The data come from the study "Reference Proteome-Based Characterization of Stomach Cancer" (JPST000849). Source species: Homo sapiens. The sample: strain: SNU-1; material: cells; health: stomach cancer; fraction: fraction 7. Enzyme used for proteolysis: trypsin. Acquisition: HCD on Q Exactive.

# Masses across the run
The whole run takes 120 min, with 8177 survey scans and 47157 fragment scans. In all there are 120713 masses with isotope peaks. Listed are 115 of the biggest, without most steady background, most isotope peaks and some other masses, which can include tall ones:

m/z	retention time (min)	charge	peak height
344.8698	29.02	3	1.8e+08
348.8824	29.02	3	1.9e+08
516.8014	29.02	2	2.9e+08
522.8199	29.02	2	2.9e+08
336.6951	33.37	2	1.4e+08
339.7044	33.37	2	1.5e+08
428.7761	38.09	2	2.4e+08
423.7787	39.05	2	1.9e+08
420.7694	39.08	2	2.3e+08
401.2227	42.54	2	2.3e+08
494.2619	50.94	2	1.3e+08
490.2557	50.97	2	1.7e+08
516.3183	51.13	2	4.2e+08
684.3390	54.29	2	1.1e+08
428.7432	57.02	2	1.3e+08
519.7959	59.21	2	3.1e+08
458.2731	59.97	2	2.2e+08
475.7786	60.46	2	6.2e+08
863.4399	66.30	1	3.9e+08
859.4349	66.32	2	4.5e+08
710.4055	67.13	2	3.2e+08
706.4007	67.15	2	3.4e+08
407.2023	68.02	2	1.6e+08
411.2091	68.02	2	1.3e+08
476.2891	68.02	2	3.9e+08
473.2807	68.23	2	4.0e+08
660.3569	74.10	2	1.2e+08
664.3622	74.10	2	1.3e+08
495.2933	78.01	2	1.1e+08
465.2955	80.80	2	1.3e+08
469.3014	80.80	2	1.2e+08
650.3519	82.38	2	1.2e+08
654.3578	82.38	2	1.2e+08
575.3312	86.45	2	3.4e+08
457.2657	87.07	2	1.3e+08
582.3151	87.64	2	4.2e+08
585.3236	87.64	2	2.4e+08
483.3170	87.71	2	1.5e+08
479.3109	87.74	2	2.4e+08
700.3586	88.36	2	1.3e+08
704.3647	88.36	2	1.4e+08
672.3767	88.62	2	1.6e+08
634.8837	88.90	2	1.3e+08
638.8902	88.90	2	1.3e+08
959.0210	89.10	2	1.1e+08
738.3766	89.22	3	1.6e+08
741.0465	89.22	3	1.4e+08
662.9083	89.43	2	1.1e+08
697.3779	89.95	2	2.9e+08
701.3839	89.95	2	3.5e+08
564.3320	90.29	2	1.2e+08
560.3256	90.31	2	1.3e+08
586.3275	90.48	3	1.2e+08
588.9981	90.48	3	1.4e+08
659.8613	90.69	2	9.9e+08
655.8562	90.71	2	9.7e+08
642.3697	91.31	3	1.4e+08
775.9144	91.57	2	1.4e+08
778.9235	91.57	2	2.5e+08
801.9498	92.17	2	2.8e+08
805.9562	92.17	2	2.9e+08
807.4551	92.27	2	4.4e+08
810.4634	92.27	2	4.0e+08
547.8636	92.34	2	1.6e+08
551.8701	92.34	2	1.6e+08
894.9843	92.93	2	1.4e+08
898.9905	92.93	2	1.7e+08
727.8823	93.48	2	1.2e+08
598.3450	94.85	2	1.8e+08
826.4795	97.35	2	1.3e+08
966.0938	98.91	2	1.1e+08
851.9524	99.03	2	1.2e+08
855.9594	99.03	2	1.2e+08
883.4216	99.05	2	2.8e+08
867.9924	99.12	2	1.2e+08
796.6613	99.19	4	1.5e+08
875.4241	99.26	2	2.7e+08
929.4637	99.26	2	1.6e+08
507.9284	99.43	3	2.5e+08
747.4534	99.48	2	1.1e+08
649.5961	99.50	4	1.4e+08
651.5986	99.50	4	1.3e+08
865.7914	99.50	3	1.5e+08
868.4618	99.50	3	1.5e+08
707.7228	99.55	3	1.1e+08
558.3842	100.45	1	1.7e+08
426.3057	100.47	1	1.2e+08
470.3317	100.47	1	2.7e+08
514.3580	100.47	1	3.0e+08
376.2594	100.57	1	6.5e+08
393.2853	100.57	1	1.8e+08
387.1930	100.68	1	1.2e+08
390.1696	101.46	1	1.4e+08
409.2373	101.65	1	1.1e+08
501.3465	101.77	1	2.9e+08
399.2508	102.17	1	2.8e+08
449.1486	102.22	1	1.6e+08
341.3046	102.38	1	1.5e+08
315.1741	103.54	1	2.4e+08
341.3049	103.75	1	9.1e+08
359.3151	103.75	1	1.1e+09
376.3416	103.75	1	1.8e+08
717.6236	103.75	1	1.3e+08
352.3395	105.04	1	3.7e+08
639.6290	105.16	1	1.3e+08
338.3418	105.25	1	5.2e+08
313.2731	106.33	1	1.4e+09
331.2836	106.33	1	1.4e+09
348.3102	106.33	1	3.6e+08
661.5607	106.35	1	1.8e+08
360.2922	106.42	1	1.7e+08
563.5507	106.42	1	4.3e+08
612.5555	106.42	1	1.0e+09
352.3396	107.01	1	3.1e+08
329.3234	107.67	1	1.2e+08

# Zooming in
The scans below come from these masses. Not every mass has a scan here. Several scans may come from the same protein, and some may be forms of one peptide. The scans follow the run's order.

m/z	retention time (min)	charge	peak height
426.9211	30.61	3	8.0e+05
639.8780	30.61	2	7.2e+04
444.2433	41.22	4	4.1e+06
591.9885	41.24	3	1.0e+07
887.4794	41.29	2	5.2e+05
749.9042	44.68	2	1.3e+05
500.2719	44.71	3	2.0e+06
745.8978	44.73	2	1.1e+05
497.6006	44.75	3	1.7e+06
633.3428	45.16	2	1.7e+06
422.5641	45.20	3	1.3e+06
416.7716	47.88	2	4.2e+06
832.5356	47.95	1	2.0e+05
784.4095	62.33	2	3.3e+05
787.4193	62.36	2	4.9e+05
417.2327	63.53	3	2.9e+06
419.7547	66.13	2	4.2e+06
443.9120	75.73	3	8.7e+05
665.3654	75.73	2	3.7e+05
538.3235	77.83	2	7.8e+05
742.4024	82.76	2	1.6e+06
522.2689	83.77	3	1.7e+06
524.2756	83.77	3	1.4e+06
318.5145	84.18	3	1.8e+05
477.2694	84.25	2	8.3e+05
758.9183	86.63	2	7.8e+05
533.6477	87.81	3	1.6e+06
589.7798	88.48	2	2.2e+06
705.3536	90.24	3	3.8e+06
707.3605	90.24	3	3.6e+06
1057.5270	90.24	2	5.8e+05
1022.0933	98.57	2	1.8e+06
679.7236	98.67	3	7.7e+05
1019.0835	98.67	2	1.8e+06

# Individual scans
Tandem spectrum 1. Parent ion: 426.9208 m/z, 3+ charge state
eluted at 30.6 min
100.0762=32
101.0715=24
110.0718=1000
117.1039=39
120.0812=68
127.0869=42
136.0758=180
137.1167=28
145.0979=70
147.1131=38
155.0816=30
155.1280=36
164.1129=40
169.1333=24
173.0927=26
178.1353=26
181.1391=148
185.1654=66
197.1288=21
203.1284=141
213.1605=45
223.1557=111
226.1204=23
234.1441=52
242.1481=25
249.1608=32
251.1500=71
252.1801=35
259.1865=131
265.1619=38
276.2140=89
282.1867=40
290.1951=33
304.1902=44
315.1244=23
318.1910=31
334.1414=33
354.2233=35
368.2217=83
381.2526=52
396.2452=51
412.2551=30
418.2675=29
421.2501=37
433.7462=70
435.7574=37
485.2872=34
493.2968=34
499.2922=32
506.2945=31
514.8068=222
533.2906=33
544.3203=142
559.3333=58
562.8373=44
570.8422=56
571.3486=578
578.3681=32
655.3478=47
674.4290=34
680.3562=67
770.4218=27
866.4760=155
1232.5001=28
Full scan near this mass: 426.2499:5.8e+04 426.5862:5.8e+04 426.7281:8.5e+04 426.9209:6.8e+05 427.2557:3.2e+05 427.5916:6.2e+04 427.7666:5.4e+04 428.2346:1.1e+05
Annotation: {"y1": 181.1391, "y2": 282.1867, "y3": 381.2526, "y4": 544.3203, "y7": 866.4760, "y7++": 433.7462, "y8++": 514.8068, "y9++": 571.3486, "b2": 251.1500, "b5++": 304.1902, "b6++": 368.2217, "b8++": 499.2922, "y1-NH3": 164.1129, "y2-NH3": 265.1619, "y5-NH3": 655.3478, "y8-NH3++": 506.2945, "y9-NH3++": 562.8373, "b3-NH3": 396.2452, "b4-NH3": 493.2968, "a2": 223.1557, "parent-NH3+++": 421.2501, "internal-PQ": 226.1204, "internal-LR(+6.02)": 276.2140, "Imm-Q": 101.0715, "Imm-H": 110.0718, "Imm-Y": 136.0758}
Putative peptide: HLR(+6.02)PPQYVTR(+6.02) (99%)
From: Protein FAM83H (FAM83H, Q6ZRV2)

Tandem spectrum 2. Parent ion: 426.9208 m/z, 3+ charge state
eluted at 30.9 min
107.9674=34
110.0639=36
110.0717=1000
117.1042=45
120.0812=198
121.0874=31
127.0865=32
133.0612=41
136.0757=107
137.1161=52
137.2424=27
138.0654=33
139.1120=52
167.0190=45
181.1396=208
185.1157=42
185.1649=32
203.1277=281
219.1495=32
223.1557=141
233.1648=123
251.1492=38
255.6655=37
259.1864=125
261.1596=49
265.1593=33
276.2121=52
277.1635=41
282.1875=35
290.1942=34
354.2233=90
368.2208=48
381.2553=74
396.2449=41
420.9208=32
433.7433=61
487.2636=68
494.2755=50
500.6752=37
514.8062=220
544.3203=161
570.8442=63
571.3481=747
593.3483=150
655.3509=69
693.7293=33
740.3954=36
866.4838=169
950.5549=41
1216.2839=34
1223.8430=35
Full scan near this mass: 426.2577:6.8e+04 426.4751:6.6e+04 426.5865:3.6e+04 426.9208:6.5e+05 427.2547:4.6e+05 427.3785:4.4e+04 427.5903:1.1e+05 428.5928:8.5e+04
The same precursor as scan 1 and at about the same time. The peaks in common include that scan's y1, y2, y3, y4, y7, y7++, y8++ and y9++.
Annotation: {"y1": 181.1396, "y2": 282.1875, "y3": 381.2553, "y4": 544.3203, "y7": 866.4838, "y7++": 433.7433, "y8++": 514.8062, "y9++": 571.3481, "b2": 251.1492, "b4++": 255.6655, "b6++": 368.2208, "y2-NH3": 265.1593, "y5-NH3": 655.3509, "b3-NH3": 396.2449, "a2": 223.1557, "parent-H2O+++": 420.9208, "internal-LR(+6.02)": 276.2121, "Imm-H": 110.0717, "Imm-Y": 136.0757}
Putative peptide: HLR(+6.02)PPQYVTR(+6.02) (99%)
From: Protein FAM83H (FAM83H, Q6ZRV2)

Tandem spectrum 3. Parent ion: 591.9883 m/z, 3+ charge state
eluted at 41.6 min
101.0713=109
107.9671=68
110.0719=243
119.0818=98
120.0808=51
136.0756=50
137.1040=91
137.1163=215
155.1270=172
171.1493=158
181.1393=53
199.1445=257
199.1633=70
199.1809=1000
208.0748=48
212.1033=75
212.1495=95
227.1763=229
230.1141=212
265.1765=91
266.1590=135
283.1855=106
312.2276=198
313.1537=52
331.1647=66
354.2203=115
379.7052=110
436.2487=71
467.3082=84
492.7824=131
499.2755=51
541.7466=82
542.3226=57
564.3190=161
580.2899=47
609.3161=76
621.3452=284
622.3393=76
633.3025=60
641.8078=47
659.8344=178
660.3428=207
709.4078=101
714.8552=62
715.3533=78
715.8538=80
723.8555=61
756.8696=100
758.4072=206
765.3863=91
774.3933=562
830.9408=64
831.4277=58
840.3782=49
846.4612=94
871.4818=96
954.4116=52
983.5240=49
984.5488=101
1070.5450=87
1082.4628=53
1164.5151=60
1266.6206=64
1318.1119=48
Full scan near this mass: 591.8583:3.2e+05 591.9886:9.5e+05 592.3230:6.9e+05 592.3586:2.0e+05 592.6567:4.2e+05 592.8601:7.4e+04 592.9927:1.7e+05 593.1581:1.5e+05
Annotation: {"y1": 155.1270, "y2": 283.1855, "y3": 354.2203, "y4": 467.3082, "y6": 709.4078, "y7": 846.4612, "y8": 983.5240, "y9": 1070.5450, "y10++": 609.3161, "y11++": 659.8344, "y13++": 774.3933, "y14++": 830.9408, "b2": 227.1763, "y1-H2O": 137.1163, "y2-H2O": 265.1765, "y2-NH3": 266.1590, "y12-H2O++": 714.8552, "y12-NH3++": 715.3533, "y13-H2O++": 765.3863, "a2": 199.1809, "internal-TQ-H2O": 212.1033, "internal-TQ": 230.1141, "Imm-Q": 101.0713, "Imm-H": 110.0719, "Imm-F": 120.0808, "y12-NH3++ iso1": 715.8538}
Putative peptide: LITQTFSHHNQLAQK(+8.01) (99%)
From: Nuclear migration protein nudC (NUDC, Q9Y266)

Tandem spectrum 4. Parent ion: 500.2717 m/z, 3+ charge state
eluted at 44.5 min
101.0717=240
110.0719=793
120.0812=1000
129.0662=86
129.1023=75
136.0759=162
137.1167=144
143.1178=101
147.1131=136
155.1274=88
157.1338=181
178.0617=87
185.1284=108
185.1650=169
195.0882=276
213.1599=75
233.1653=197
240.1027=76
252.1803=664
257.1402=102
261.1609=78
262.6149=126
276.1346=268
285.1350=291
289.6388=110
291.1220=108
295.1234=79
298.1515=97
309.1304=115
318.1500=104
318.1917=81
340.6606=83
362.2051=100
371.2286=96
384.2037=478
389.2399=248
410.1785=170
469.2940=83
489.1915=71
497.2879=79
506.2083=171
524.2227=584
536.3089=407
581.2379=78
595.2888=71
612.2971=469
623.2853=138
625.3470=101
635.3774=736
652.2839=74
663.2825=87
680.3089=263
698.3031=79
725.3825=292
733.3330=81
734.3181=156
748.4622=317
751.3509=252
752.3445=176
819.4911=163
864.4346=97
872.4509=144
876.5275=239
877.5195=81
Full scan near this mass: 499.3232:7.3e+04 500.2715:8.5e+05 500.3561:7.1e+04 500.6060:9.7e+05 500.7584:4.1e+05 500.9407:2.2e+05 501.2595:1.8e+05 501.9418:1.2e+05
Annotation: {"y1": 155.1274, "y2": 252.1803, "y3": 389.2399, "y4": 536.3089, "y5": 635.3774, "y5++": 318.1917, "y6": 748.4622, "y7": 819.4911, "y8": 876.5275, "b2": 195.0882, "b3": 309.1304, "b4": 410.1785, "b5": 524.2227, "b5++": 262.6149, "b6": 623.2853, "b7": 680.3089, "b7++": 340.6606, "b8": 751.3509, "b9": 864.4346, "y1-H2O": 137.1167, "y3-H2O": 371.2286, "b3-H2O": 291.1220, "b5-H2O": 506.2083, "b7-NH3": 663.2825, "b8-H2O": 733.3330, "b8-NH3": 734.3181, "internal-GA-CO": 101.0717, "internal-GA": 129.0662, "internal-AI-CO": 157.1338, "internal-AI": 185.1284, "internal-IV-CO": 185.1650, "internal-IV": 213.1599, "internal-FH-CO": 257.1402, "internal-FH": 285.1350, "internal-VFH": 384.2037, "internal-IVFH": 497.2879, "Imm-H": 110.0719, "Imm-F": 120.0812}
Putative peptide: GHNTNVGAIVFHPK(+8.01) (99%)
From: U4/U6 small nuclear ribonucleoprotein Prp4 (PRPF4, O43172)

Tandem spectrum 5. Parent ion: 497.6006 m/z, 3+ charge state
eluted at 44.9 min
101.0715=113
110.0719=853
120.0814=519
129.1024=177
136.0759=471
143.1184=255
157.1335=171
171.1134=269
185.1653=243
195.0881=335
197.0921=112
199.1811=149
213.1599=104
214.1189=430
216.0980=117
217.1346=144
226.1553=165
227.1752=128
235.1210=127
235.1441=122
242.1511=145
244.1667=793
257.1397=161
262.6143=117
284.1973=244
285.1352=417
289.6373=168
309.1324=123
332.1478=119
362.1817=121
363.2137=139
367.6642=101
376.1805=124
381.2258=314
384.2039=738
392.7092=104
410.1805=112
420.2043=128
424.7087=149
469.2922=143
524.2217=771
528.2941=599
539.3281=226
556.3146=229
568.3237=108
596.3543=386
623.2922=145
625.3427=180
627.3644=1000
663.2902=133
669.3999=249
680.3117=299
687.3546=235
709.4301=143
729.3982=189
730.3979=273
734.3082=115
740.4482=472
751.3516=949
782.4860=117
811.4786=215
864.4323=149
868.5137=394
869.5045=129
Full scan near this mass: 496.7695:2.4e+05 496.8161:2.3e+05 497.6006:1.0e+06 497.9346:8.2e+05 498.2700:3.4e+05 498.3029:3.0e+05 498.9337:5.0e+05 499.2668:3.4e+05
Relative to scan 4, this peptide measures about 8.01 Da lighter. Shared peaks include that scan's b3, b4, b5, b5++, b6, b7, b8 and b9. Moved by the same mass: scan 4's y2 to 244.1667, y3 to 381.2258, y4 to 528.2941, y5 to 627.3644, y6 to 740.4482.
Annotation: {"y2": 244.1667, "y3": 381.2258, "y4": 528.2941, "y5": 627.3644, "y6": 740.4482, "y7": 811.4786, "y8": 868.5137, "b2": 195.0881, "b3": 309.1324, "b4": 410.1805, "b5": 524.2217, "b5++": 262.6143, "b6": 623.2922, "b7": 680.3117, "b8": 751.3516, "b8++": 376.1805, "b9": 864.4323, "y1-H2O": 129.1024, "y2-H2O": 226.1553, "y3-H2O": 363.2137, "b7-NH3": 663.2902, "b7-NH3++": 332.1478, "b8-NH3++": 367.6642, "internal-IV-CO": 185.1653, "internal-IV": 213.1599, "internal-NV": 214.1189, "internal-NT": 216.0980, "internal-HP": 235.1210, "internal-GAI": 242.1511, "internal-FH-CO": 257.1397, "internal-AIV": 284.1973, "internal-FH": 285.1352, "internal-VFH": 384.2039, "Imm-H": 110.0719, "Imm-F": 120.0814}
Putative peptide: GHNTNVGAIVFHPK (99%)
From: U4/U6 small nuclear ribonucleoprotein Prp4 (PRPF4, O43172)

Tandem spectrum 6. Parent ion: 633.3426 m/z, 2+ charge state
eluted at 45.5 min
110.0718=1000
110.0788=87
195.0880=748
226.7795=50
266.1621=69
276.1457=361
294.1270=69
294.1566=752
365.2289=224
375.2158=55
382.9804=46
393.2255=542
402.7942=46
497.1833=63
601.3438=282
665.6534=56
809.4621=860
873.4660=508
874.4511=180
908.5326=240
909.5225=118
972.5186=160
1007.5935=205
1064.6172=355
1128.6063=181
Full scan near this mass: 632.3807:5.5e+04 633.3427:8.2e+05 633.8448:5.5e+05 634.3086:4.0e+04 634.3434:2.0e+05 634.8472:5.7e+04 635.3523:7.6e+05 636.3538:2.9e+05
Annotation: {"y7": 873.4660, "y8": 972.5186, "y10": 1128.6063, "b2": 195.0880, "b3": 294.1566, "b4": 393.2255, "y7-CH4SO": 809.4621, "y8-CH4SO": 908.5326, "y9-CH4SO": 1007.5935, "y10-CH4SO": 1064.6172, "b3-H2O": 276.1457, "b4-H2O": 375.2158, "a3": 266.1621, "a4": 365.2289, "parent-CH4SO++": 601.3438, "Imm-H": 110.0718}
Putative peptide: HGVVPLATYM(+15.99)R(+6.02) (85%); alternatively another sequence or form (15%)
From: Large ribosomal subunit protein eL21 (RPL21, P46778)

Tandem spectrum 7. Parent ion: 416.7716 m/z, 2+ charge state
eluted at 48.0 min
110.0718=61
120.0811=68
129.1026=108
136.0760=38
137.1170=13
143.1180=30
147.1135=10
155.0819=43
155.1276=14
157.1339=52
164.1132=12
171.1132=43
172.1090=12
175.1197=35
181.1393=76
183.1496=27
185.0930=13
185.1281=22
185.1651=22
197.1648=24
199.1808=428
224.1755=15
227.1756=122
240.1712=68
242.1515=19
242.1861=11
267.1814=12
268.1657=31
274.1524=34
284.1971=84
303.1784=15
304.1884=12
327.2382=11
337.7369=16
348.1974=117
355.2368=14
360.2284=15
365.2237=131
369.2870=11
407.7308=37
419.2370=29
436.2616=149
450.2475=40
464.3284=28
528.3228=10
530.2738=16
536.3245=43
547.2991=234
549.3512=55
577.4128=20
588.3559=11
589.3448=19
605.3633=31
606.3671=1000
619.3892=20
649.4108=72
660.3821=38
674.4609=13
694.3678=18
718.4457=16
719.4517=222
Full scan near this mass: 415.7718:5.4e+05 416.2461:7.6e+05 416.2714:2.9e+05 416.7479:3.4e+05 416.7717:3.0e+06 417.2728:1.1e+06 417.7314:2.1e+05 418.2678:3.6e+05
Annotation: {"y1": 181.1393, "y3": 365.2237, "y4": 436.2616, "y5": 549.3512, "y6": 606.3671, "y7": 719.4517, "y7++": 360.2284, "b2": 227.1756, "b3": 284.1971, "y1-NH3": 164.1132, "y3-NH3": 348.1974, "y4-NH3": 419.2370, "y6-H2O": 588.3559, "y6-NH3": 589.3448, "a2": 199.1808, "internal-LG-CO": 143.1180, "internal-LA-CO": 157.1339, "internal-LG": 171.1132, "internal-PS": 185.0930, "internal-LA": 185.1281, "internal-GLA": 242.1515, "internal-LGLA": 355.2368}
Putative peptide: ILGLAPSR(+6.02) (99%)
From: Calcium load-activated calcium channel (TMCO1, Q9UM00)

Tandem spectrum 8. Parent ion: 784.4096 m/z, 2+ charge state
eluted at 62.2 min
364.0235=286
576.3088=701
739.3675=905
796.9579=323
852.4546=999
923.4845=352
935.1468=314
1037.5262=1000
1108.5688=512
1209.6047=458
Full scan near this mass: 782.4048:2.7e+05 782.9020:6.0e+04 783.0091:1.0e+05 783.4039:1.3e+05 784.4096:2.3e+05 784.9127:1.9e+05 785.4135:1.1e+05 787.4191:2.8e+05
Annotation: {"y5": 576.3088, "y6": 739.3675, "y7": 852.4546, "y8": 923.4845, "y9": 1037.5262, "y10": 1108.5688, "y11": 1209.6047}
Putative peptide: LSSATANALYSSNLR (99%)
From: Protein FAM83H (FAM83H, Q6ZRV2)

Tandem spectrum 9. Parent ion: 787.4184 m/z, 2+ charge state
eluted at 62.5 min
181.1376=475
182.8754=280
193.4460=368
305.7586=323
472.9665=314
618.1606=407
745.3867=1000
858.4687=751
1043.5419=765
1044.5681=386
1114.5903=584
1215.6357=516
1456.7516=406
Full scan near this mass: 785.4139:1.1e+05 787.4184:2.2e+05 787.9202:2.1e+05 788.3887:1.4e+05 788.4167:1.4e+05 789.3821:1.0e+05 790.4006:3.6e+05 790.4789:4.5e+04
Compared with scan 8, the neutral mass is about 6.02 Da heavier. Shifted by that mass: scan 8's y6 to 745.3867, y7 to 858.4687, y9 to 1043.5419, y10 to 1114.5903, y11 to 1215.6357.
Annotation: {"y1": 181.1376, "y6": 745.3867, "y7": 858.4687, "y9": 1043.5419, "y10": 1114.5903, "y11": 1215.6357}
Putative peptide: LSSATANALYSSNLR(+6.02) (90%)
From: Protein FAM83H (FAM83H, Q6ZRV2)

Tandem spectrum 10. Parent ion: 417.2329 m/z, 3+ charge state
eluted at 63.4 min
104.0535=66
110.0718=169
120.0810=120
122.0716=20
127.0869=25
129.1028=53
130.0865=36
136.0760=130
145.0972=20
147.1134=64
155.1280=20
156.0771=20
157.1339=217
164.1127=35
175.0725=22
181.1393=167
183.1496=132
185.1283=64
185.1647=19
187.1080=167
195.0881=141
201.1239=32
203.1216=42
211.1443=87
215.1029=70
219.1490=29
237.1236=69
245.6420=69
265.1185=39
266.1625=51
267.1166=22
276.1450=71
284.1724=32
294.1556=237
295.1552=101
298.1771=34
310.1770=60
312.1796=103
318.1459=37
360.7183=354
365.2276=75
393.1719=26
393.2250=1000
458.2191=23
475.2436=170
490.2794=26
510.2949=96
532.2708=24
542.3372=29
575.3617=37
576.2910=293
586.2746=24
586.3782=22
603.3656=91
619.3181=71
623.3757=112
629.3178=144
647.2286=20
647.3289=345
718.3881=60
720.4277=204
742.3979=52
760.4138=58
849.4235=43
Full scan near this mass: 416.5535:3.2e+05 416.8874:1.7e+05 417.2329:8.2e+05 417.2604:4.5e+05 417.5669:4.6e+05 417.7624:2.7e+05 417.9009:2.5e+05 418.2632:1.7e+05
Relative to scan 6, the neutral mass is about 15.99 Da lighter. Shared peaks include that scan's b2, b3 and b4.
Annotation: {"y1": 181.1393, "y2": 312.1796, "y3": 475.2436, "y4": 576.2910, "y5": 647.3289, "y6": 760.4138, "b2": 195.0881, "b3": 294.1556, "b4": 393.2250, "b5": 490.2794, "b5++": 245.6420, "b6": 603.3656, "y1-NH3": 164.1127, "y2-NH3": 295.1552, "y3-NH3": 458.2191, "y5-H2O": 629.3178, "y6-H2O": 742.3979, "b3-H2O": 276.1450, "a3": 266.1625, "a4": 365.2276, "internal-LA-CO": 157.1339, "internal-PL-CO": 183.1496, "internal-LA": 185.1283, "internal-PL": 211.1443, "internal-TY-CO": 237.1236, "internal-TY": 265.1185, "Imm-M": 104.0535, "Imm-H": 110.0718, "Imm-Y": 136.0760}
Putative peptide: HGVVPLATYMR(+6.02) (99%)
From: Large ribosomal subunit protein eL21 (RPL21, P46778)

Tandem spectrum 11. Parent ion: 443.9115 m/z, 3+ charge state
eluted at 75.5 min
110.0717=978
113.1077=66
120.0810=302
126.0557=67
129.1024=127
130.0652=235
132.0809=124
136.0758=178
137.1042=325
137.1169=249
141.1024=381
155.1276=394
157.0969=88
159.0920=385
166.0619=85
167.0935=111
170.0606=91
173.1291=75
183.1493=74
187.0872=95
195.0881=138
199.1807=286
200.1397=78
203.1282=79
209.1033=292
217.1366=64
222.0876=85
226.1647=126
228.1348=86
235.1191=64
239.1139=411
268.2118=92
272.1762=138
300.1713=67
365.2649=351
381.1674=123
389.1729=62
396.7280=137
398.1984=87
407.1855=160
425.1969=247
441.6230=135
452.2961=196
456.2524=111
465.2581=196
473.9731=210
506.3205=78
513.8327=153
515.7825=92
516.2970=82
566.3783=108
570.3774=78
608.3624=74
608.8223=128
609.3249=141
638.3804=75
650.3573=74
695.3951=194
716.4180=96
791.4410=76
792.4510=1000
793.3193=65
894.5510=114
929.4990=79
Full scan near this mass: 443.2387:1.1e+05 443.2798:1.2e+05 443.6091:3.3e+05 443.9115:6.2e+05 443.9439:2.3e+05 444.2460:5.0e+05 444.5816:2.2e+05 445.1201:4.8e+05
Annotation: {"y1": 155.1276, "y2": 268.2118, "y3": 365.2649, "y4": 452.2961, "y5": 638.3804, "y6": 695.3951, "y7": 792.4510, "y7++": 396.7280, "y8++": 465.2581, "y9++": 515.7825, "y10++": 608.8223, "b2": 300.1713, "y1-H2O": 137.1169, "y8-H2O++": 456.2524, "a2": 272.1762, "internal-HP": 235.1191, "internal-TH": 239.1139, "internal-WTH-H2O": 407.1855, "internal-WTH": 425.1969, "Imm-H": 110.0717, "Imm-W": 159.0920, "y10++ iso1": 609.3249}
Putative peptide: IWTHPGWSPLK(+8.01) (99%)
From: U4/U6 small nuclear ribonucleoprotein Prp4 (PRPF4, O43172)

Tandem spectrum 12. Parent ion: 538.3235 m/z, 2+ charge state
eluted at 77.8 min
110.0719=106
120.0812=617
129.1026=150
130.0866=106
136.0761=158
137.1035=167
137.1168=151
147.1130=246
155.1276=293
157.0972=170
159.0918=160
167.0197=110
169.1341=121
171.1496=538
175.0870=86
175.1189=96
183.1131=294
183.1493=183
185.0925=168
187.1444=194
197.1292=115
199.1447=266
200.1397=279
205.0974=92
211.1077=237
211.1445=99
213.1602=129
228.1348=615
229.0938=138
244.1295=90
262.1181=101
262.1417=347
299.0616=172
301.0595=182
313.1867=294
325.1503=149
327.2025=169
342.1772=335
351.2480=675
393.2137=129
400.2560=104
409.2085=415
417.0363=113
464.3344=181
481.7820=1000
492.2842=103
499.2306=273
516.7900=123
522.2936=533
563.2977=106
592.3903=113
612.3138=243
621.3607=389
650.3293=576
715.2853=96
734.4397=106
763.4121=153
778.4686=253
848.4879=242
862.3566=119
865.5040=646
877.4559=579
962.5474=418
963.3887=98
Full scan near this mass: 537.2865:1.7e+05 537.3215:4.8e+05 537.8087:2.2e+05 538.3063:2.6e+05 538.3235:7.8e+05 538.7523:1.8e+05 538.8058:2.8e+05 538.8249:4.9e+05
Annotation: {"y1": 155.1276, "y3": 351.2480, "y4": 464.3344, "y5": 592.3903, "y6": 778.4686, "y7": 865.5040, "y8": 962.5474, "y8++": 481.7820, "b2": 211.1445, "b5": 612.3138, "y1-H2O": 137.1168, "a2": 183.1493, "internal-PSWQ": 499.2306, "Imm-W": 159.0918}
Putative peptide: IPSWQIPVK(+8.01) (99%)
From: Peroxisomal membrane protein PEX14 (PEX14, O75381)

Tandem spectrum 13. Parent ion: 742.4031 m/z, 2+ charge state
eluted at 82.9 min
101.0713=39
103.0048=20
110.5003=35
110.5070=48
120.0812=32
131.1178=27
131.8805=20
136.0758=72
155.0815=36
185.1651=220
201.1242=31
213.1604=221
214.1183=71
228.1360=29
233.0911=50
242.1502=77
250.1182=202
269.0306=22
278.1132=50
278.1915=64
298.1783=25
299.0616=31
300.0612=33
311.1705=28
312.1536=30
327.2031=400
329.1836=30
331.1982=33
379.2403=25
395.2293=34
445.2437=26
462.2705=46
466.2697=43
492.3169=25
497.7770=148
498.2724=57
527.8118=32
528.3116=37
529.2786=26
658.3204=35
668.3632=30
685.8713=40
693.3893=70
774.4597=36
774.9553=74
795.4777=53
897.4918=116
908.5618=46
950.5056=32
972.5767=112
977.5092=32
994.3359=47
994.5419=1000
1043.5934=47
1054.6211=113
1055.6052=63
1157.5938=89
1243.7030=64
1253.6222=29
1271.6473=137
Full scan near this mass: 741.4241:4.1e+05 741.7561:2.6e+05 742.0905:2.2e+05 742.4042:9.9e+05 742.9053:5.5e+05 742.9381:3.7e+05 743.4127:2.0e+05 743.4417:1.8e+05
Annotation: {"y2": 278.1915, "y3": 379.2403, "y4": 466.2697, "y6": 693.3893, "y8": 897.4918, "y9": 994.5419, "y9++": 497.7770, "y10": 1157.5938, "y11": 1271.6473, "y12++": 685.8713, "b2": 213.1604, "b3": 327.2031, "y9-NH3": 977.5092, "y11-H2O": 1253.6222, "a2": 185.1651, "internal-PG": 155.0815, "internal-IS": 201.1242, "internal-VN": 214.1183, "internal-NI": 228.1360, "internal-NY-CO": 250.1182, "internal-NY": 278.1132, "internal-PGFNI": 529.2786, "Imm-F": 120.0812, "Imm-Y": 136.0758}
Putative peptide: LVNYPGFNISTPR(+6.02) (99%)
From: Zinc finger CCHC domain-containing protein 8 (ZCCHC8, Q6NZY4)

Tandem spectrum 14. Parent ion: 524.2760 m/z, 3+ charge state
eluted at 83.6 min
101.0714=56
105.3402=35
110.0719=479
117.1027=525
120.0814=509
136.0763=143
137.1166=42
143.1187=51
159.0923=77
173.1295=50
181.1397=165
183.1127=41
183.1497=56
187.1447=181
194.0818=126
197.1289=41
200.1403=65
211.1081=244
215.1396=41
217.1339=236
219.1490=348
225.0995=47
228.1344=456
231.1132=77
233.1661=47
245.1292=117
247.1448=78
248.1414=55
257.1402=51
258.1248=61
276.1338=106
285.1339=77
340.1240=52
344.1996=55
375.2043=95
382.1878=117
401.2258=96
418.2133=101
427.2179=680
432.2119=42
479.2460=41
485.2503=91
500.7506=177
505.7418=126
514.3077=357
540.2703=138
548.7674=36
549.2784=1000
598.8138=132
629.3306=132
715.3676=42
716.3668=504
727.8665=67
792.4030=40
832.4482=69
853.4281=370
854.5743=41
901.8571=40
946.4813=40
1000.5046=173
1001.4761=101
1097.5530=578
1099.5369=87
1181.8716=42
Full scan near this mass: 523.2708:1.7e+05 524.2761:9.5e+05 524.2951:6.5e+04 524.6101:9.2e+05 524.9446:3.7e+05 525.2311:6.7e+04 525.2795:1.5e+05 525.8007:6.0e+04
Annotation: {"y1": 181.1397, "y2": 344.1996, "y3": 401.2258, "y4": 514.3077, "y5": 629.3306, "y6": 716.3668, "y7": 853.4281, "y7++": 427.2179, "y8": 1000.5046, "y8++": 500.7506, "y9": 1097.5530, "y9++": 549.2784, "y10++": 598.8138, "b2": 228.1344, "b3": 375.2043, "y7-H2O++": 418.2133, "y9-H2O++": 540.2703, "y12-NH3++": 727.8665, "b2-NH3": 211.1081, "a2": 200.1403, "internal-VP": 197.1289, "internal-PF-CO": 217.1339, "internal-FV-CO": 219.1490, "internal-HS": 225.0995, "internal-PF": 245.1292, "internal-FV": 247.1448, "internal-QF-CO": 248.1414, "internal-FH-CO": 257.1402, "internal-QF": 276.1338, "internal-FH": 285.1339, "internal-HSD": 340.1240, "internal-PFH": 382.1878, "Imm-Q": 101.0714, "Imm-H": 110.0719, "Imm-F": 120.0814, "Imm-Y": 136.0763}
Putative peptide: VQFVPFHSDLGYR(+6.02) (99%)
From: Lysophosphatidylserine lipase ABHD12 (ABHD12, Q8N2K0)

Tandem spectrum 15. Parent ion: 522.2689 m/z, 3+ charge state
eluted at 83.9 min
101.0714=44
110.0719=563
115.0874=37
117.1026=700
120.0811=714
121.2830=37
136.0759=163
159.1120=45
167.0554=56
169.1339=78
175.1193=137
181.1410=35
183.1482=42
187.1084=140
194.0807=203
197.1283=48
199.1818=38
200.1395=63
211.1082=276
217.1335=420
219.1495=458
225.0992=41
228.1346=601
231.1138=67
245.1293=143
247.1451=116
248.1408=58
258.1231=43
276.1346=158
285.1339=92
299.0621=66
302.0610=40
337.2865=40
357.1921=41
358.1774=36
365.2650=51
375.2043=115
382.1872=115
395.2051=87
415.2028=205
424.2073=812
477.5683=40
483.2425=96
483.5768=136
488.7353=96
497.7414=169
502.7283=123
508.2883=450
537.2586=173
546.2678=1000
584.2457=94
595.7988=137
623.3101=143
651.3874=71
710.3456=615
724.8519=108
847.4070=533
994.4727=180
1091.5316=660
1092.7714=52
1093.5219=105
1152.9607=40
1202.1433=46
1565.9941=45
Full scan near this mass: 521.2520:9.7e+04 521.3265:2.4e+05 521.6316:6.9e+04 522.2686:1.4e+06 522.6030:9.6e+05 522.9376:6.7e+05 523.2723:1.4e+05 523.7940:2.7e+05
Against scan 14, the neutral mass is about 6.02 Da lighter. Shared peaks include scan 14's b2 and b3. Moved by the same mass: scan 14's y1 to 175.1193, y3 to 395.2051, y4 to 508.2883, y5 to 623.3101, y6 to 710.3456.
Annotation: {"y1": 175.1193, "y3": 395.2051, "y4": 508.2883, "y5": 623.3101, "y6": 710.3456, "y7": 847.4070, "y7++": 424.2073, "y8": 994.4727, "y8++": 497.7414, "y9": 1091.5316, "y9++": 546.2678, "y10++": 595.7988, "b2": 228.1346, "b3": 375.2043, "y7-H2O++": 415.2028, "y8-H2O++": 488.7353, "y9-H2O++": 537.2586, "y12-NH3++": 724.8519, "b2-NH3": 211.1082, "b3-H2O": 357.1921, "b3-NH3": 358.1774, "a2": 200.1395, "internal-VP-CO": 169.1339, "internal-VP": 197.1283, "internal-PF-CO": 217.1335, "internal-FV-CO": 219.1495, "internal-HS": 225.0992, "internal-PF": 245.1293, "internal-FV": 247.1451, "internal-QF-CO": 248.1408, "internal-QF": 276.1346, "internal-FH": 285.1339, "internal-PFH": 382.1872, "internal-PFHSD": 584.2457, "Imm-Q": 101.0714, "Imm-H": 110.0719, "Imm-F": 120.0811, "Imm-Y": 136.0759}
Putative peptide: VQFVPFHSDLGYR (99%)
From: Lysophosphatidylserine lipase ABHD12 (ABHD12, Q8N2K0)

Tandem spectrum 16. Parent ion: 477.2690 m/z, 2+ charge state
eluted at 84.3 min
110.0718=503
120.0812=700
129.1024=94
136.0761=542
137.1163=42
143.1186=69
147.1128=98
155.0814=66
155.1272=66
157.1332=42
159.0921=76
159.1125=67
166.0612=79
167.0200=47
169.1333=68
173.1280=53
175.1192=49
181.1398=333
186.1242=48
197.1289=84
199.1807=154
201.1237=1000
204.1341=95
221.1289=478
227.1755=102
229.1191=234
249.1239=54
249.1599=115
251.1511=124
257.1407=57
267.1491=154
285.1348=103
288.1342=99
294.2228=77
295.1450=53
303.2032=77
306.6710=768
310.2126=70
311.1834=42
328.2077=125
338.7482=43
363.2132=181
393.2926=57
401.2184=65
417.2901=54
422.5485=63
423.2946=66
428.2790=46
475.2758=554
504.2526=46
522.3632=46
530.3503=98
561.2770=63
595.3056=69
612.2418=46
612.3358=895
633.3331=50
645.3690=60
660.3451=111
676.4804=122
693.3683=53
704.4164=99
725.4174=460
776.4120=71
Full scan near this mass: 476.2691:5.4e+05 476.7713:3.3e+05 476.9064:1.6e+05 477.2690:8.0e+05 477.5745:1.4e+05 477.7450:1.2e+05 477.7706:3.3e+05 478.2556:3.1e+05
Annotation: {"y1": 181.1398, "y2": 328.2077, "y3": 475.2758, "y4": 612.3358, "y4++": 306.6710, "y5": 725.4174, "y5++": 363.2132, "b2": 229.1191, "y2-NH3": 311.1834, "y4-NH3": 595.3056, "a2": 201.1237, "internal-II-CO": 199.1807, "internal-II": 227.1755, "internal-IH": 251.1511, "internal-HF-CO": 257.1407, "internal-FF-CO": 267.1491, "internal-HF": 285.1348, "internal-FF": 295.1450, "Imm-H": 110.0718, "Imm-F": 120.0812}
Putative peptide: DIIHFFR(+6.02) (99%)
From: Double-strand break repair protein MRE11 (MRE11, P49959)

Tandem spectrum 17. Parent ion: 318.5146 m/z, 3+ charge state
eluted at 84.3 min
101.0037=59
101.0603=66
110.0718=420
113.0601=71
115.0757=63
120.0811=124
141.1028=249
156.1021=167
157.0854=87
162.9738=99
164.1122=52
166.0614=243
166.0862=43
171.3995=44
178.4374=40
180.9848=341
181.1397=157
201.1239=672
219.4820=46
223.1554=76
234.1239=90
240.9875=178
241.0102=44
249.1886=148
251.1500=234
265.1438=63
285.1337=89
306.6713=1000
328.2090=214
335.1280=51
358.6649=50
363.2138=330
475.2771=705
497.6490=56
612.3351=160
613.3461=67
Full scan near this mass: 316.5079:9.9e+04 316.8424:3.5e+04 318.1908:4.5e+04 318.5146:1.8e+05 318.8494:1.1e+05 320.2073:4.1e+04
The same neutral mass as scan 16, at another charge and at about the same time. Recurring here: scan 16's y1, y2, y3, y4, y4++ and y5++.
Annotation: {"y1": 181.1397, "y2": 328.2090, "y3": 475.2771, "y4": 612.3351, "y4++": 306.6713, "y5++": 363.2138, "y1-NH3": 164.1122, "a2": 201.1239, "internal-IH-CO": 223.1554, "internal-IH": 251.1500, "internal-HF": 285.1337, "Imm-H": 110.0718, "Imm-F": 120.0811}
Putative peptide: DIIHFFR(+6.02) (99%)
From: Double-strand break repair protein MRE11 (MRE11, P49959)

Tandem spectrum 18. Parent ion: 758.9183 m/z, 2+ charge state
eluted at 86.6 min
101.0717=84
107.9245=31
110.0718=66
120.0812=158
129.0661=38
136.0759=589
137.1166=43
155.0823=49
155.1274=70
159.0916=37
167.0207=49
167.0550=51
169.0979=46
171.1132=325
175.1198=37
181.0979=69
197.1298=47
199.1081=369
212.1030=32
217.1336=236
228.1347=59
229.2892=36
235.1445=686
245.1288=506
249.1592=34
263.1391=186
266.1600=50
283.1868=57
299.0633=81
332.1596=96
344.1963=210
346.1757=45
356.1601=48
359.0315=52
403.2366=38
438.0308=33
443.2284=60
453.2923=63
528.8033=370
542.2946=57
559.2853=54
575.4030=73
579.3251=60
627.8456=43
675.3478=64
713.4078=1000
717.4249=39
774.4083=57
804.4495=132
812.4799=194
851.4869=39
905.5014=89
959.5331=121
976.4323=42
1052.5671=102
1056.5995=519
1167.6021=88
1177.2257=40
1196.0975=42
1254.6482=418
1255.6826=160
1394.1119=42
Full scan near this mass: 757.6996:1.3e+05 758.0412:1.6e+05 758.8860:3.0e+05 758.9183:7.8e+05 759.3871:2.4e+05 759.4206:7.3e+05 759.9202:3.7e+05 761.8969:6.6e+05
Annotation: {"y1": 155.1274, "y2": 283.1868, "y4": 453.2923, "y6": 713.4078, "y7": 812.4799, "y8": 959.5331, "y9": 1056.5995, "y9++": 528.8033, "y10++": 579.3251, "y11++": 627.8456, "b2": 263.1391, "y1-H2O": 137.1166, "y2-NH3": 266.1600, "b2-H2O": 245.1288, "b4-H2O": 443.2284, "a2": 235.1445, "internal-AV": 171.1132, "internal-PT-H2O": 181.0979, "internal-VP": 197.1298, "internal-PT": 199.1081, "internal-VQ": 228.1347, "internal-PYA": 332.1596, "internal-PFV": 344.1963, "internal-TPF": 346.1757, "internal-PTPFV": 542.2946, "internal-PYAVQ": 559.2853, "internal-PFVPYA": 675.3478, "Imm-Q": 101.0717, "Imm-F": 120.0812, "Imm-Y": 136.0759}
Putative peptide: YVPTPFVPYAVQK(+8.01) (99%)
From: Glucose 1,6-bisphosphate synthase (PGM2L1, Q6PCE3)

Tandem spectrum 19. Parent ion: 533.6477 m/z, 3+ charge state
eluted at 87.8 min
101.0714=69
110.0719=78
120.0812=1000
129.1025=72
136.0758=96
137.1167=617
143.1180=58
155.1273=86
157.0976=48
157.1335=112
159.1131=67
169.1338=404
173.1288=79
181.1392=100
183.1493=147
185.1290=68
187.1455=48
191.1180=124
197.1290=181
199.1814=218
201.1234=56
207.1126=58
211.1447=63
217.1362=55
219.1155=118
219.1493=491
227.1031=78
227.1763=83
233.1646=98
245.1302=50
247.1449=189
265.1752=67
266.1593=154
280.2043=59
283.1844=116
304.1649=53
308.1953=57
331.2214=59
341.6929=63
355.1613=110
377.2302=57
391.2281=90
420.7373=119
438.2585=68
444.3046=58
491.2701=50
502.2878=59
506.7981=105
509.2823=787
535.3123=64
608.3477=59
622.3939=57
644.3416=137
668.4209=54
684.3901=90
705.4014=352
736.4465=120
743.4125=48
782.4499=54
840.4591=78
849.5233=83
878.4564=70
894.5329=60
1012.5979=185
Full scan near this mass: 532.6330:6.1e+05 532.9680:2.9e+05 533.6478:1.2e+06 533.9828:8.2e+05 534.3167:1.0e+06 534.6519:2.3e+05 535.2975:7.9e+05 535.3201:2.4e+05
Annotation: {"y1": 155.1273, "y2": 283.1844, "y4": 509.2823, "y5": 608.3477, "y6": 705.4014, "y9": 1012.5979, "y9++": 506.7981, "b2": 247.1449, "b3": 304.1649, "b6": 684.3901, "b7++": 391.2281, "b8": 894.5329, "y1-H2O": 137.1167, "y2-H2O": 265.1752, "y2-NH3": 266.1593, "y4-H2O": 491.2701, "a2": 219.1493, "internal-PV-CO": 169.1338, "internal-PI-CO": 183.1493, "internal-PV": 197.1290, "internal-PI": 211.1447, "internal-PE": 227.1031, "internal-PPI": 308.1953, "internal-K(+8.01)PP": 331.2214, "internal-PEQ": 355.1613, "internal-GFK(+8.01)P": 438.2585, "internal-K(+8.01)PPI": 444.3046, "Imm-Q": 101.0714, "Imm-F": 120.0812}
Putative peptide: VFGFK(+8.01)PPIPVPEQK(+8.01) (99%)
From: Glucose 1,6-bisphosphate synthase (PGM2L1, Q6PCE3)

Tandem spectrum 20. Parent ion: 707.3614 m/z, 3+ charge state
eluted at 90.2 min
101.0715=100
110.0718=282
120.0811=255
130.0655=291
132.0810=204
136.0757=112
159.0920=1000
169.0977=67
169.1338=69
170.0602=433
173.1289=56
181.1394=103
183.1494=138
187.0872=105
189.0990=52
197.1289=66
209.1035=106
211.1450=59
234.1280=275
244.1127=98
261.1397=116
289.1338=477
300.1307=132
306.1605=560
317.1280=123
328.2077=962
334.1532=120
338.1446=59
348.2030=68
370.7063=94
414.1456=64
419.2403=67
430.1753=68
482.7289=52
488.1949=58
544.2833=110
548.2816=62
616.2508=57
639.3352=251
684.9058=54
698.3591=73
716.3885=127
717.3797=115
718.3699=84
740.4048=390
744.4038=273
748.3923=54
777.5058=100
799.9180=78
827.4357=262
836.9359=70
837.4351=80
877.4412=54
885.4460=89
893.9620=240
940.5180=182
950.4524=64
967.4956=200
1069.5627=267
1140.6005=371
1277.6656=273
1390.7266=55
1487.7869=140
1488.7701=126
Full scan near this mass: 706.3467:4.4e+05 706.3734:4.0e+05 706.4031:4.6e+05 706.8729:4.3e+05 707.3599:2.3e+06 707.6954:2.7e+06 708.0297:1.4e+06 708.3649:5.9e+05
Annotation: {"y1": 181.1394, "y2": 328.2077, "y4": 544.2833, "y6": 740.4048, "y6++": 370.7063, "y7": 827.4357, "y8": 940.5180, "y9": 1069.5627, "y10": 1140.6005, "y11": 1277.6656, "y11++": 639.3352, "y12": 1390.7266, "y13": 1487.7869, "y13++": 744.4038, "y15++": 836.9359, "y16++": 893.9620, "y17++": 967.4956, "b2": 334.1532, "y14-NH3++": 799.9180, "y16-NH3++": 885.4460, "b4-NH3": 488.1949, "b5-NH3": 616.2508, "a2": 306.1605, "internal-PV-CO": 169.1338, "internal-PI-CO": 183.1494, "internal-PV": 197.1289, "internal-HA": 209.1035, "internal-PI": 211.1450, "internal-NGQ": 300.1307, "internal-HAE": 338.1446, "internal-PIH": 348.2030, "internal-PIHA": 419.2403, "internal-PIHAE": 548.2816, "Imm-Q": 101.0715, "Imm-H": 110.0718, "Imm-F": 120.0811, "Imm-W": 159.0920, "y15++ iso1": 837.4351}
Putative peptide: WFNGQPIHAELSPVTDFR(+6.02) (99%)
From: Splicing factor U2AF 35 kDa subunit (U2AF1, Q01081)

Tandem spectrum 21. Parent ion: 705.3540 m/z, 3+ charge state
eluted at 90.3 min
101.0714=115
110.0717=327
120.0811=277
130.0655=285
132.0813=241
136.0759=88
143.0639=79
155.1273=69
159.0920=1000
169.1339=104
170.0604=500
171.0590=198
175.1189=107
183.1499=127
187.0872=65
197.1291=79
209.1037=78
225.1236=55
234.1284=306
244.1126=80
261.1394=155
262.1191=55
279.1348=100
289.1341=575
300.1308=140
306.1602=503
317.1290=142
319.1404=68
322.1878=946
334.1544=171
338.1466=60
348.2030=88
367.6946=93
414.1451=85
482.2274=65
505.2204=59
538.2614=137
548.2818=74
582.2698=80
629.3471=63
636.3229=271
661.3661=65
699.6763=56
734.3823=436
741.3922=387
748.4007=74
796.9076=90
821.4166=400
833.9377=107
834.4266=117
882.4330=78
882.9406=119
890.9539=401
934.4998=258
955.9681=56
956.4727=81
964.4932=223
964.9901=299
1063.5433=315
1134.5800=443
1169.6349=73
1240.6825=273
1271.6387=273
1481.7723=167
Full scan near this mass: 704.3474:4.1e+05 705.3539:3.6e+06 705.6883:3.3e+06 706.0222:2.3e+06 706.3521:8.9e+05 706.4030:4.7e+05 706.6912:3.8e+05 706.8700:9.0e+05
Against scan 20, the neutral mass is about 6.02 Da lighter. Recurring here: that scan's b2. Moved by the same mass, divided by the ion's charge: scan 20's y1 to 175.1189, y2 to 322.1878, y4 to 538.2614, y6 to 734.3823, y6++ to 367.6946.
Annotation: {"y1": 175.1189, "y2": 322.1878, "y4": 538.2614, "y6": 734.3823, "y6++": 367.6946, "y7": 821.4166, "y8": 934.4998, "y9": 1063.5433, "y10": 1134.5800, "y11": 1271.6387, "y11++": 636.3229, "y13": 1481.7723, "y13++": 741.3922, "y15++": 833.9377, "y16++": 890.9539, "y17++": 964.4932, "b2": 334.1544, "b4": 505.2204, "y14-NH3++": 796.9076, "y16-NH3++": 882.4330, "y17-NH3++": 955.9681, "b8-NH3++": 482.2274, "b10-NH3++": 582.2698, "a2": 306.1602, "parent-NH3+++": 699.6763, "internal-PV-CO": 169.1339, "internal-PV": 197.1291, "internal-HA": 209.1037, "internal-FN": 262.1191, "internal-NGQ": 300.1308, "internal-FNG": 319.1404, "internal-HAE": 338.1466, "internal-PIH": 348.2030, "internal-PIHAE": 548.2818, "internal-PIHAEL": 661.3661, "Imm-Q": 101.0714, "Imm-H": 110.0717, "Imm-F": 120.0811, "Imm-W": 159.0920, "y16-NH3++ iso1": 882.9406, "y17-NH3++ iso1": 956.4727, "y17++ iso1": 964.9901}
Putative peptide: WFNGQPIHAELSPVTDFR (99%)
From: Splicing factor U2AF 35 kDa subunit (U2AF1, Q01081)

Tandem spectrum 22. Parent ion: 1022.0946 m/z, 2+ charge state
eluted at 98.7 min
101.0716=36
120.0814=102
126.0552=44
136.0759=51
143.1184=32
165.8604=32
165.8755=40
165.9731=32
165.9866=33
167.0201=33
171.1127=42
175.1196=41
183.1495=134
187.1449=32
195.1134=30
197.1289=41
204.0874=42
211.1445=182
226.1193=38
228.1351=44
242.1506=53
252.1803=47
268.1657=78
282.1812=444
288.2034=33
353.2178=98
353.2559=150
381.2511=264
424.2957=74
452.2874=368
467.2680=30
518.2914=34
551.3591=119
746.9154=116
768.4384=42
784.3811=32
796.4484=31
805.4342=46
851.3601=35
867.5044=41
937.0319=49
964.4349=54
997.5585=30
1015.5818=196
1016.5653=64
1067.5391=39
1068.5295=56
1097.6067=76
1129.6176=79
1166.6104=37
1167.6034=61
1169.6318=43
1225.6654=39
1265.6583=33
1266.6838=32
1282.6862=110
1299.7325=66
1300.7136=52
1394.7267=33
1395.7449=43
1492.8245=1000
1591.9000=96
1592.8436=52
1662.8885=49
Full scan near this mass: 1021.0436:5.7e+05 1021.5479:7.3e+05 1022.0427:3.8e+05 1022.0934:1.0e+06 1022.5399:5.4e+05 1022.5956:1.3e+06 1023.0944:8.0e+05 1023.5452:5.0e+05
Annotation: {"y6": 768.4384, "y9": 1097.6067, "y10": 1225.6654, "y11": 1282.6862, "y13": 1492.8245, "y13++": 746.9154, "y14": 1591.9000, "y14++": 796.4484, "y17++": 937.0319, "b2": 171.1127, "b3": 268.1657, "b4": 381.2511, "b5": 452.2874, "b6": 551.3591, "y11-NH3": 1265.6583, "a2": 143.1184, "a4": 353.2559, "a5": 424.2957, "internal-PL-CO": 183.1495, "internal-VP": 197.1289, "internal-PL": 211.1445, "internal-LQ": 242.1506, "internal-PLA": 282.1812, "Imm-Q": 101.0716, "Imm-F": 120.0814}
Putative peptide: AVPLAVPLGQTEVFQALQR(+6.02) (99%)
From: THO complex subunit 6 (THOC6, Q86W42)

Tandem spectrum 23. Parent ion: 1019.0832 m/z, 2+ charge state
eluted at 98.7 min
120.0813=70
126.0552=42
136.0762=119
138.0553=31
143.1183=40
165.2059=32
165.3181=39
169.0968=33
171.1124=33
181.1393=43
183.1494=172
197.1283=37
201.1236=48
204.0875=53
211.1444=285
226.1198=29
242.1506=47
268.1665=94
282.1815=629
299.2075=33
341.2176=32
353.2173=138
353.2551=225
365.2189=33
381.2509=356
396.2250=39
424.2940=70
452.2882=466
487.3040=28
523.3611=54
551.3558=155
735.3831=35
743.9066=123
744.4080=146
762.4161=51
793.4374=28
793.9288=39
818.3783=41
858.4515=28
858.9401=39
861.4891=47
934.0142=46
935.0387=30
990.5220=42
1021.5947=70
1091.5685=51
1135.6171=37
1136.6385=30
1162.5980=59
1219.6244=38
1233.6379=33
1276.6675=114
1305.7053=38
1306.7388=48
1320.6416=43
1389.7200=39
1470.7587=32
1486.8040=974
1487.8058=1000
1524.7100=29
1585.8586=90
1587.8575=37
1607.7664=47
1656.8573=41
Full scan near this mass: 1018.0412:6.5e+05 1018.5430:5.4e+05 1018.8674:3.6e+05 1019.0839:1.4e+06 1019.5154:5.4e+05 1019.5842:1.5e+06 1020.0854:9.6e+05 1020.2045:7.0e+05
Relative to scan 22, this peptide measures about 6.02 Da lighter. The peaks in common include scan 22's b2, b3, b4, b5 and b6. Shifted by that mass: scan 22's y6 to 762.4161, y9 to 1091.5685, y10 to 1219.6244, y11 to 1276.6675, y13 to 1486.8040.
Annotation: {"y4": 487.3040, "y6": 762.4161, "y7": 861.4891, "y8": 990.5220, "y9": 1091.5685, "y10": 1219.6244, "y11": 1276.6675, "y13": 1486.8040, "y13++": 743.9066, "y14": 1585.8586, "y14++": 793.4374, "y17++": 934.0142, "b2": 171.1124, "b3": 268.1665, "b4": 381.2509, "b5": 452.2882, "b6": 551.3558, "y13-NH3++": 735.3831, "a2": 143.1183, "a4": 353.2551, "a5": 424.2940, "a6": 523.3611, "internal-PL-CO": 183.1494, "internal-VP": 197.1283, "internal-PL": 211.1444, "internal-LQ": 242.1506, "internal-PLA": 282.1815, "internal-PLGQ": 396.2250, "Imm-F": 120.0813, "y13++ iso1": 744.4080, "y13 iso1": 1487.8058}
Putative peptide: AVPLAVPLGQTEVFQALQR (99%)
From: THO complex subunit 6 (THOC6, Q86W42)

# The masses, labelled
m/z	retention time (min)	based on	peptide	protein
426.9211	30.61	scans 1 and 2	HLR(+6.02)PPQYVTR(+6.02)	FAM83H
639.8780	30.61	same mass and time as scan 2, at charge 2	HLR(+6.02)PPQYVTR(+6.02)	FAM83H
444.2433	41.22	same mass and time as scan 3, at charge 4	LITQTFSHHNQLAQK(+8.01)	NUDC
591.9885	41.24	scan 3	LITQTFSHHNQLAQK(+8.01)	NUDC
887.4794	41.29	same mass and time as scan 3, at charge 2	LITQTFSHHNQLAQK(+8.01)	NUDC
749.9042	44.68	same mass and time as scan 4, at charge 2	GHNTNVGAIVFHPK(+8.01)	PRPF4
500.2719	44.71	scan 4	GHNTNVGAIVFHPK(+8.01)	PRPF4
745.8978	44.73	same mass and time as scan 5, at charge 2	GHNTNVGAIVFHPK	PRPF4
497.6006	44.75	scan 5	GHNTNVGAIVFHPK	PRPF4
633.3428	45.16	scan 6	HGVVPLATYM(+15.99)R(+6.02)	RPL21
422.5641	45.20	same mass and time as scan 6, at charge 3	HGVVPLATYM(+15.99)R(+6.02)	RPL21
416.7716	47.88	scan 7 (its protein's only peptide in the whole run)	ILGLAPSR(+6.02)	TMCO1 (rests on one peptide)
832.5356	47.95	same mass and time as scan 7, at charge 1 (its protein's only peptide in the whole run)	ILGLAPSR(+6.02)	TMCO1 (rests on one peptide)
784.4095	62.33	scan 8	LSSATANALYSSNLR	FAM83H
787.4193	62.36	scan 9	LSSATANALYSSNLR(+6.02)	FAM83H
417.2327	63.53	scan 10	HGVVPLATYMR(+6.02)	RPL21
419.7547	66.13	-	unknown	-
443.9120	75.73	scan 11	IWTHPGWSPLK(+8.01)	PRPF4
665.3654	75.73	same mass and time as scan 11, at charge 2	IWTHPGWSPLK(+8.01)	PRPF4
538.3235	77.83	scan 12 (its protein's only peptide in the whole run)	IPSWQIPVK(+8.01)	PEX14 (rests on one peptide)
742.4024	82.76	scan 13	LVNYPGFNISTPR(+6.02)	ZCCHC8
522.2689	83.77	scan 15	VQFVPFHSDLGYR	ABHD12
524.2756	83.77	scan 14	VQFVPFHSDLGYR(+6.02)	ABHD12
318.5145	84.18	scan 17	DIIHFFR(+6.02)	MRE11
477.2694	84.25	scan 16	DIIHFFR(+6.02)	MRE11
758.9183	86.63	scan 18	YVPTPFVPYAVQK(+8.01)	PGM2L1
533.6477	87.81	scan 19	VFGFK(+8.01)PPIPVPEQK(+8.01)	PGM2L1
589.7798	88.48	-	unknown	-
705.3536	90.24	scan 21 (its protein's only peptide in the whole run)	WFNGQPIHAELSPVTDFR	U2AF1 (rests on one peptide)
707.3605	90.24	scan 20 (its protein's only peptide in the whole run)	WFNGQPIHAELSPVTDFR(+6.02)	U2AF1 (rests on one peptide)
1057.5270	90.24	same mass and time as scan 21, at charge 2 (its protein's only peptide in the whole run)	WFNGQPIHAELSPVTDFR	U2AF1 (rests on one peptide)
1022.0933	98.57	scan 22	AVPLAVPLGQTEVFQALQR(+6.02)	THOC6
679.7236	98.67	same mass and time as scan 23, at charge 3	AVPLAVPLGQTEVFQALQR	THOC6
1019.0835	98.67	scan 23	AVPLAVPLGQTEVFQALQR	THOC6

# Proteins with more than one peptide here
- Scans 1, 2, 8 and 9: 2 peptides of Protein FAM83H (FAM83H, Q6ZRV2). These scans cover residues 67-76 and 1023-1037 of its 1179 residues.
- Scans 4, 5 and 11: 2 peptides of U4/U6 small nuclear ribonucleoprotein Prp4 (PRPF4, O43172). These scans cover residues 271-284 and 476-486 of its 522 residues.
- Scans 18 and 19: 2 peptides of Glucose 1,6-bisphosphate synthase (PGM2L1, Q6PCE3). These scans cover residues 151-163 and 279-292 of its 622 residues.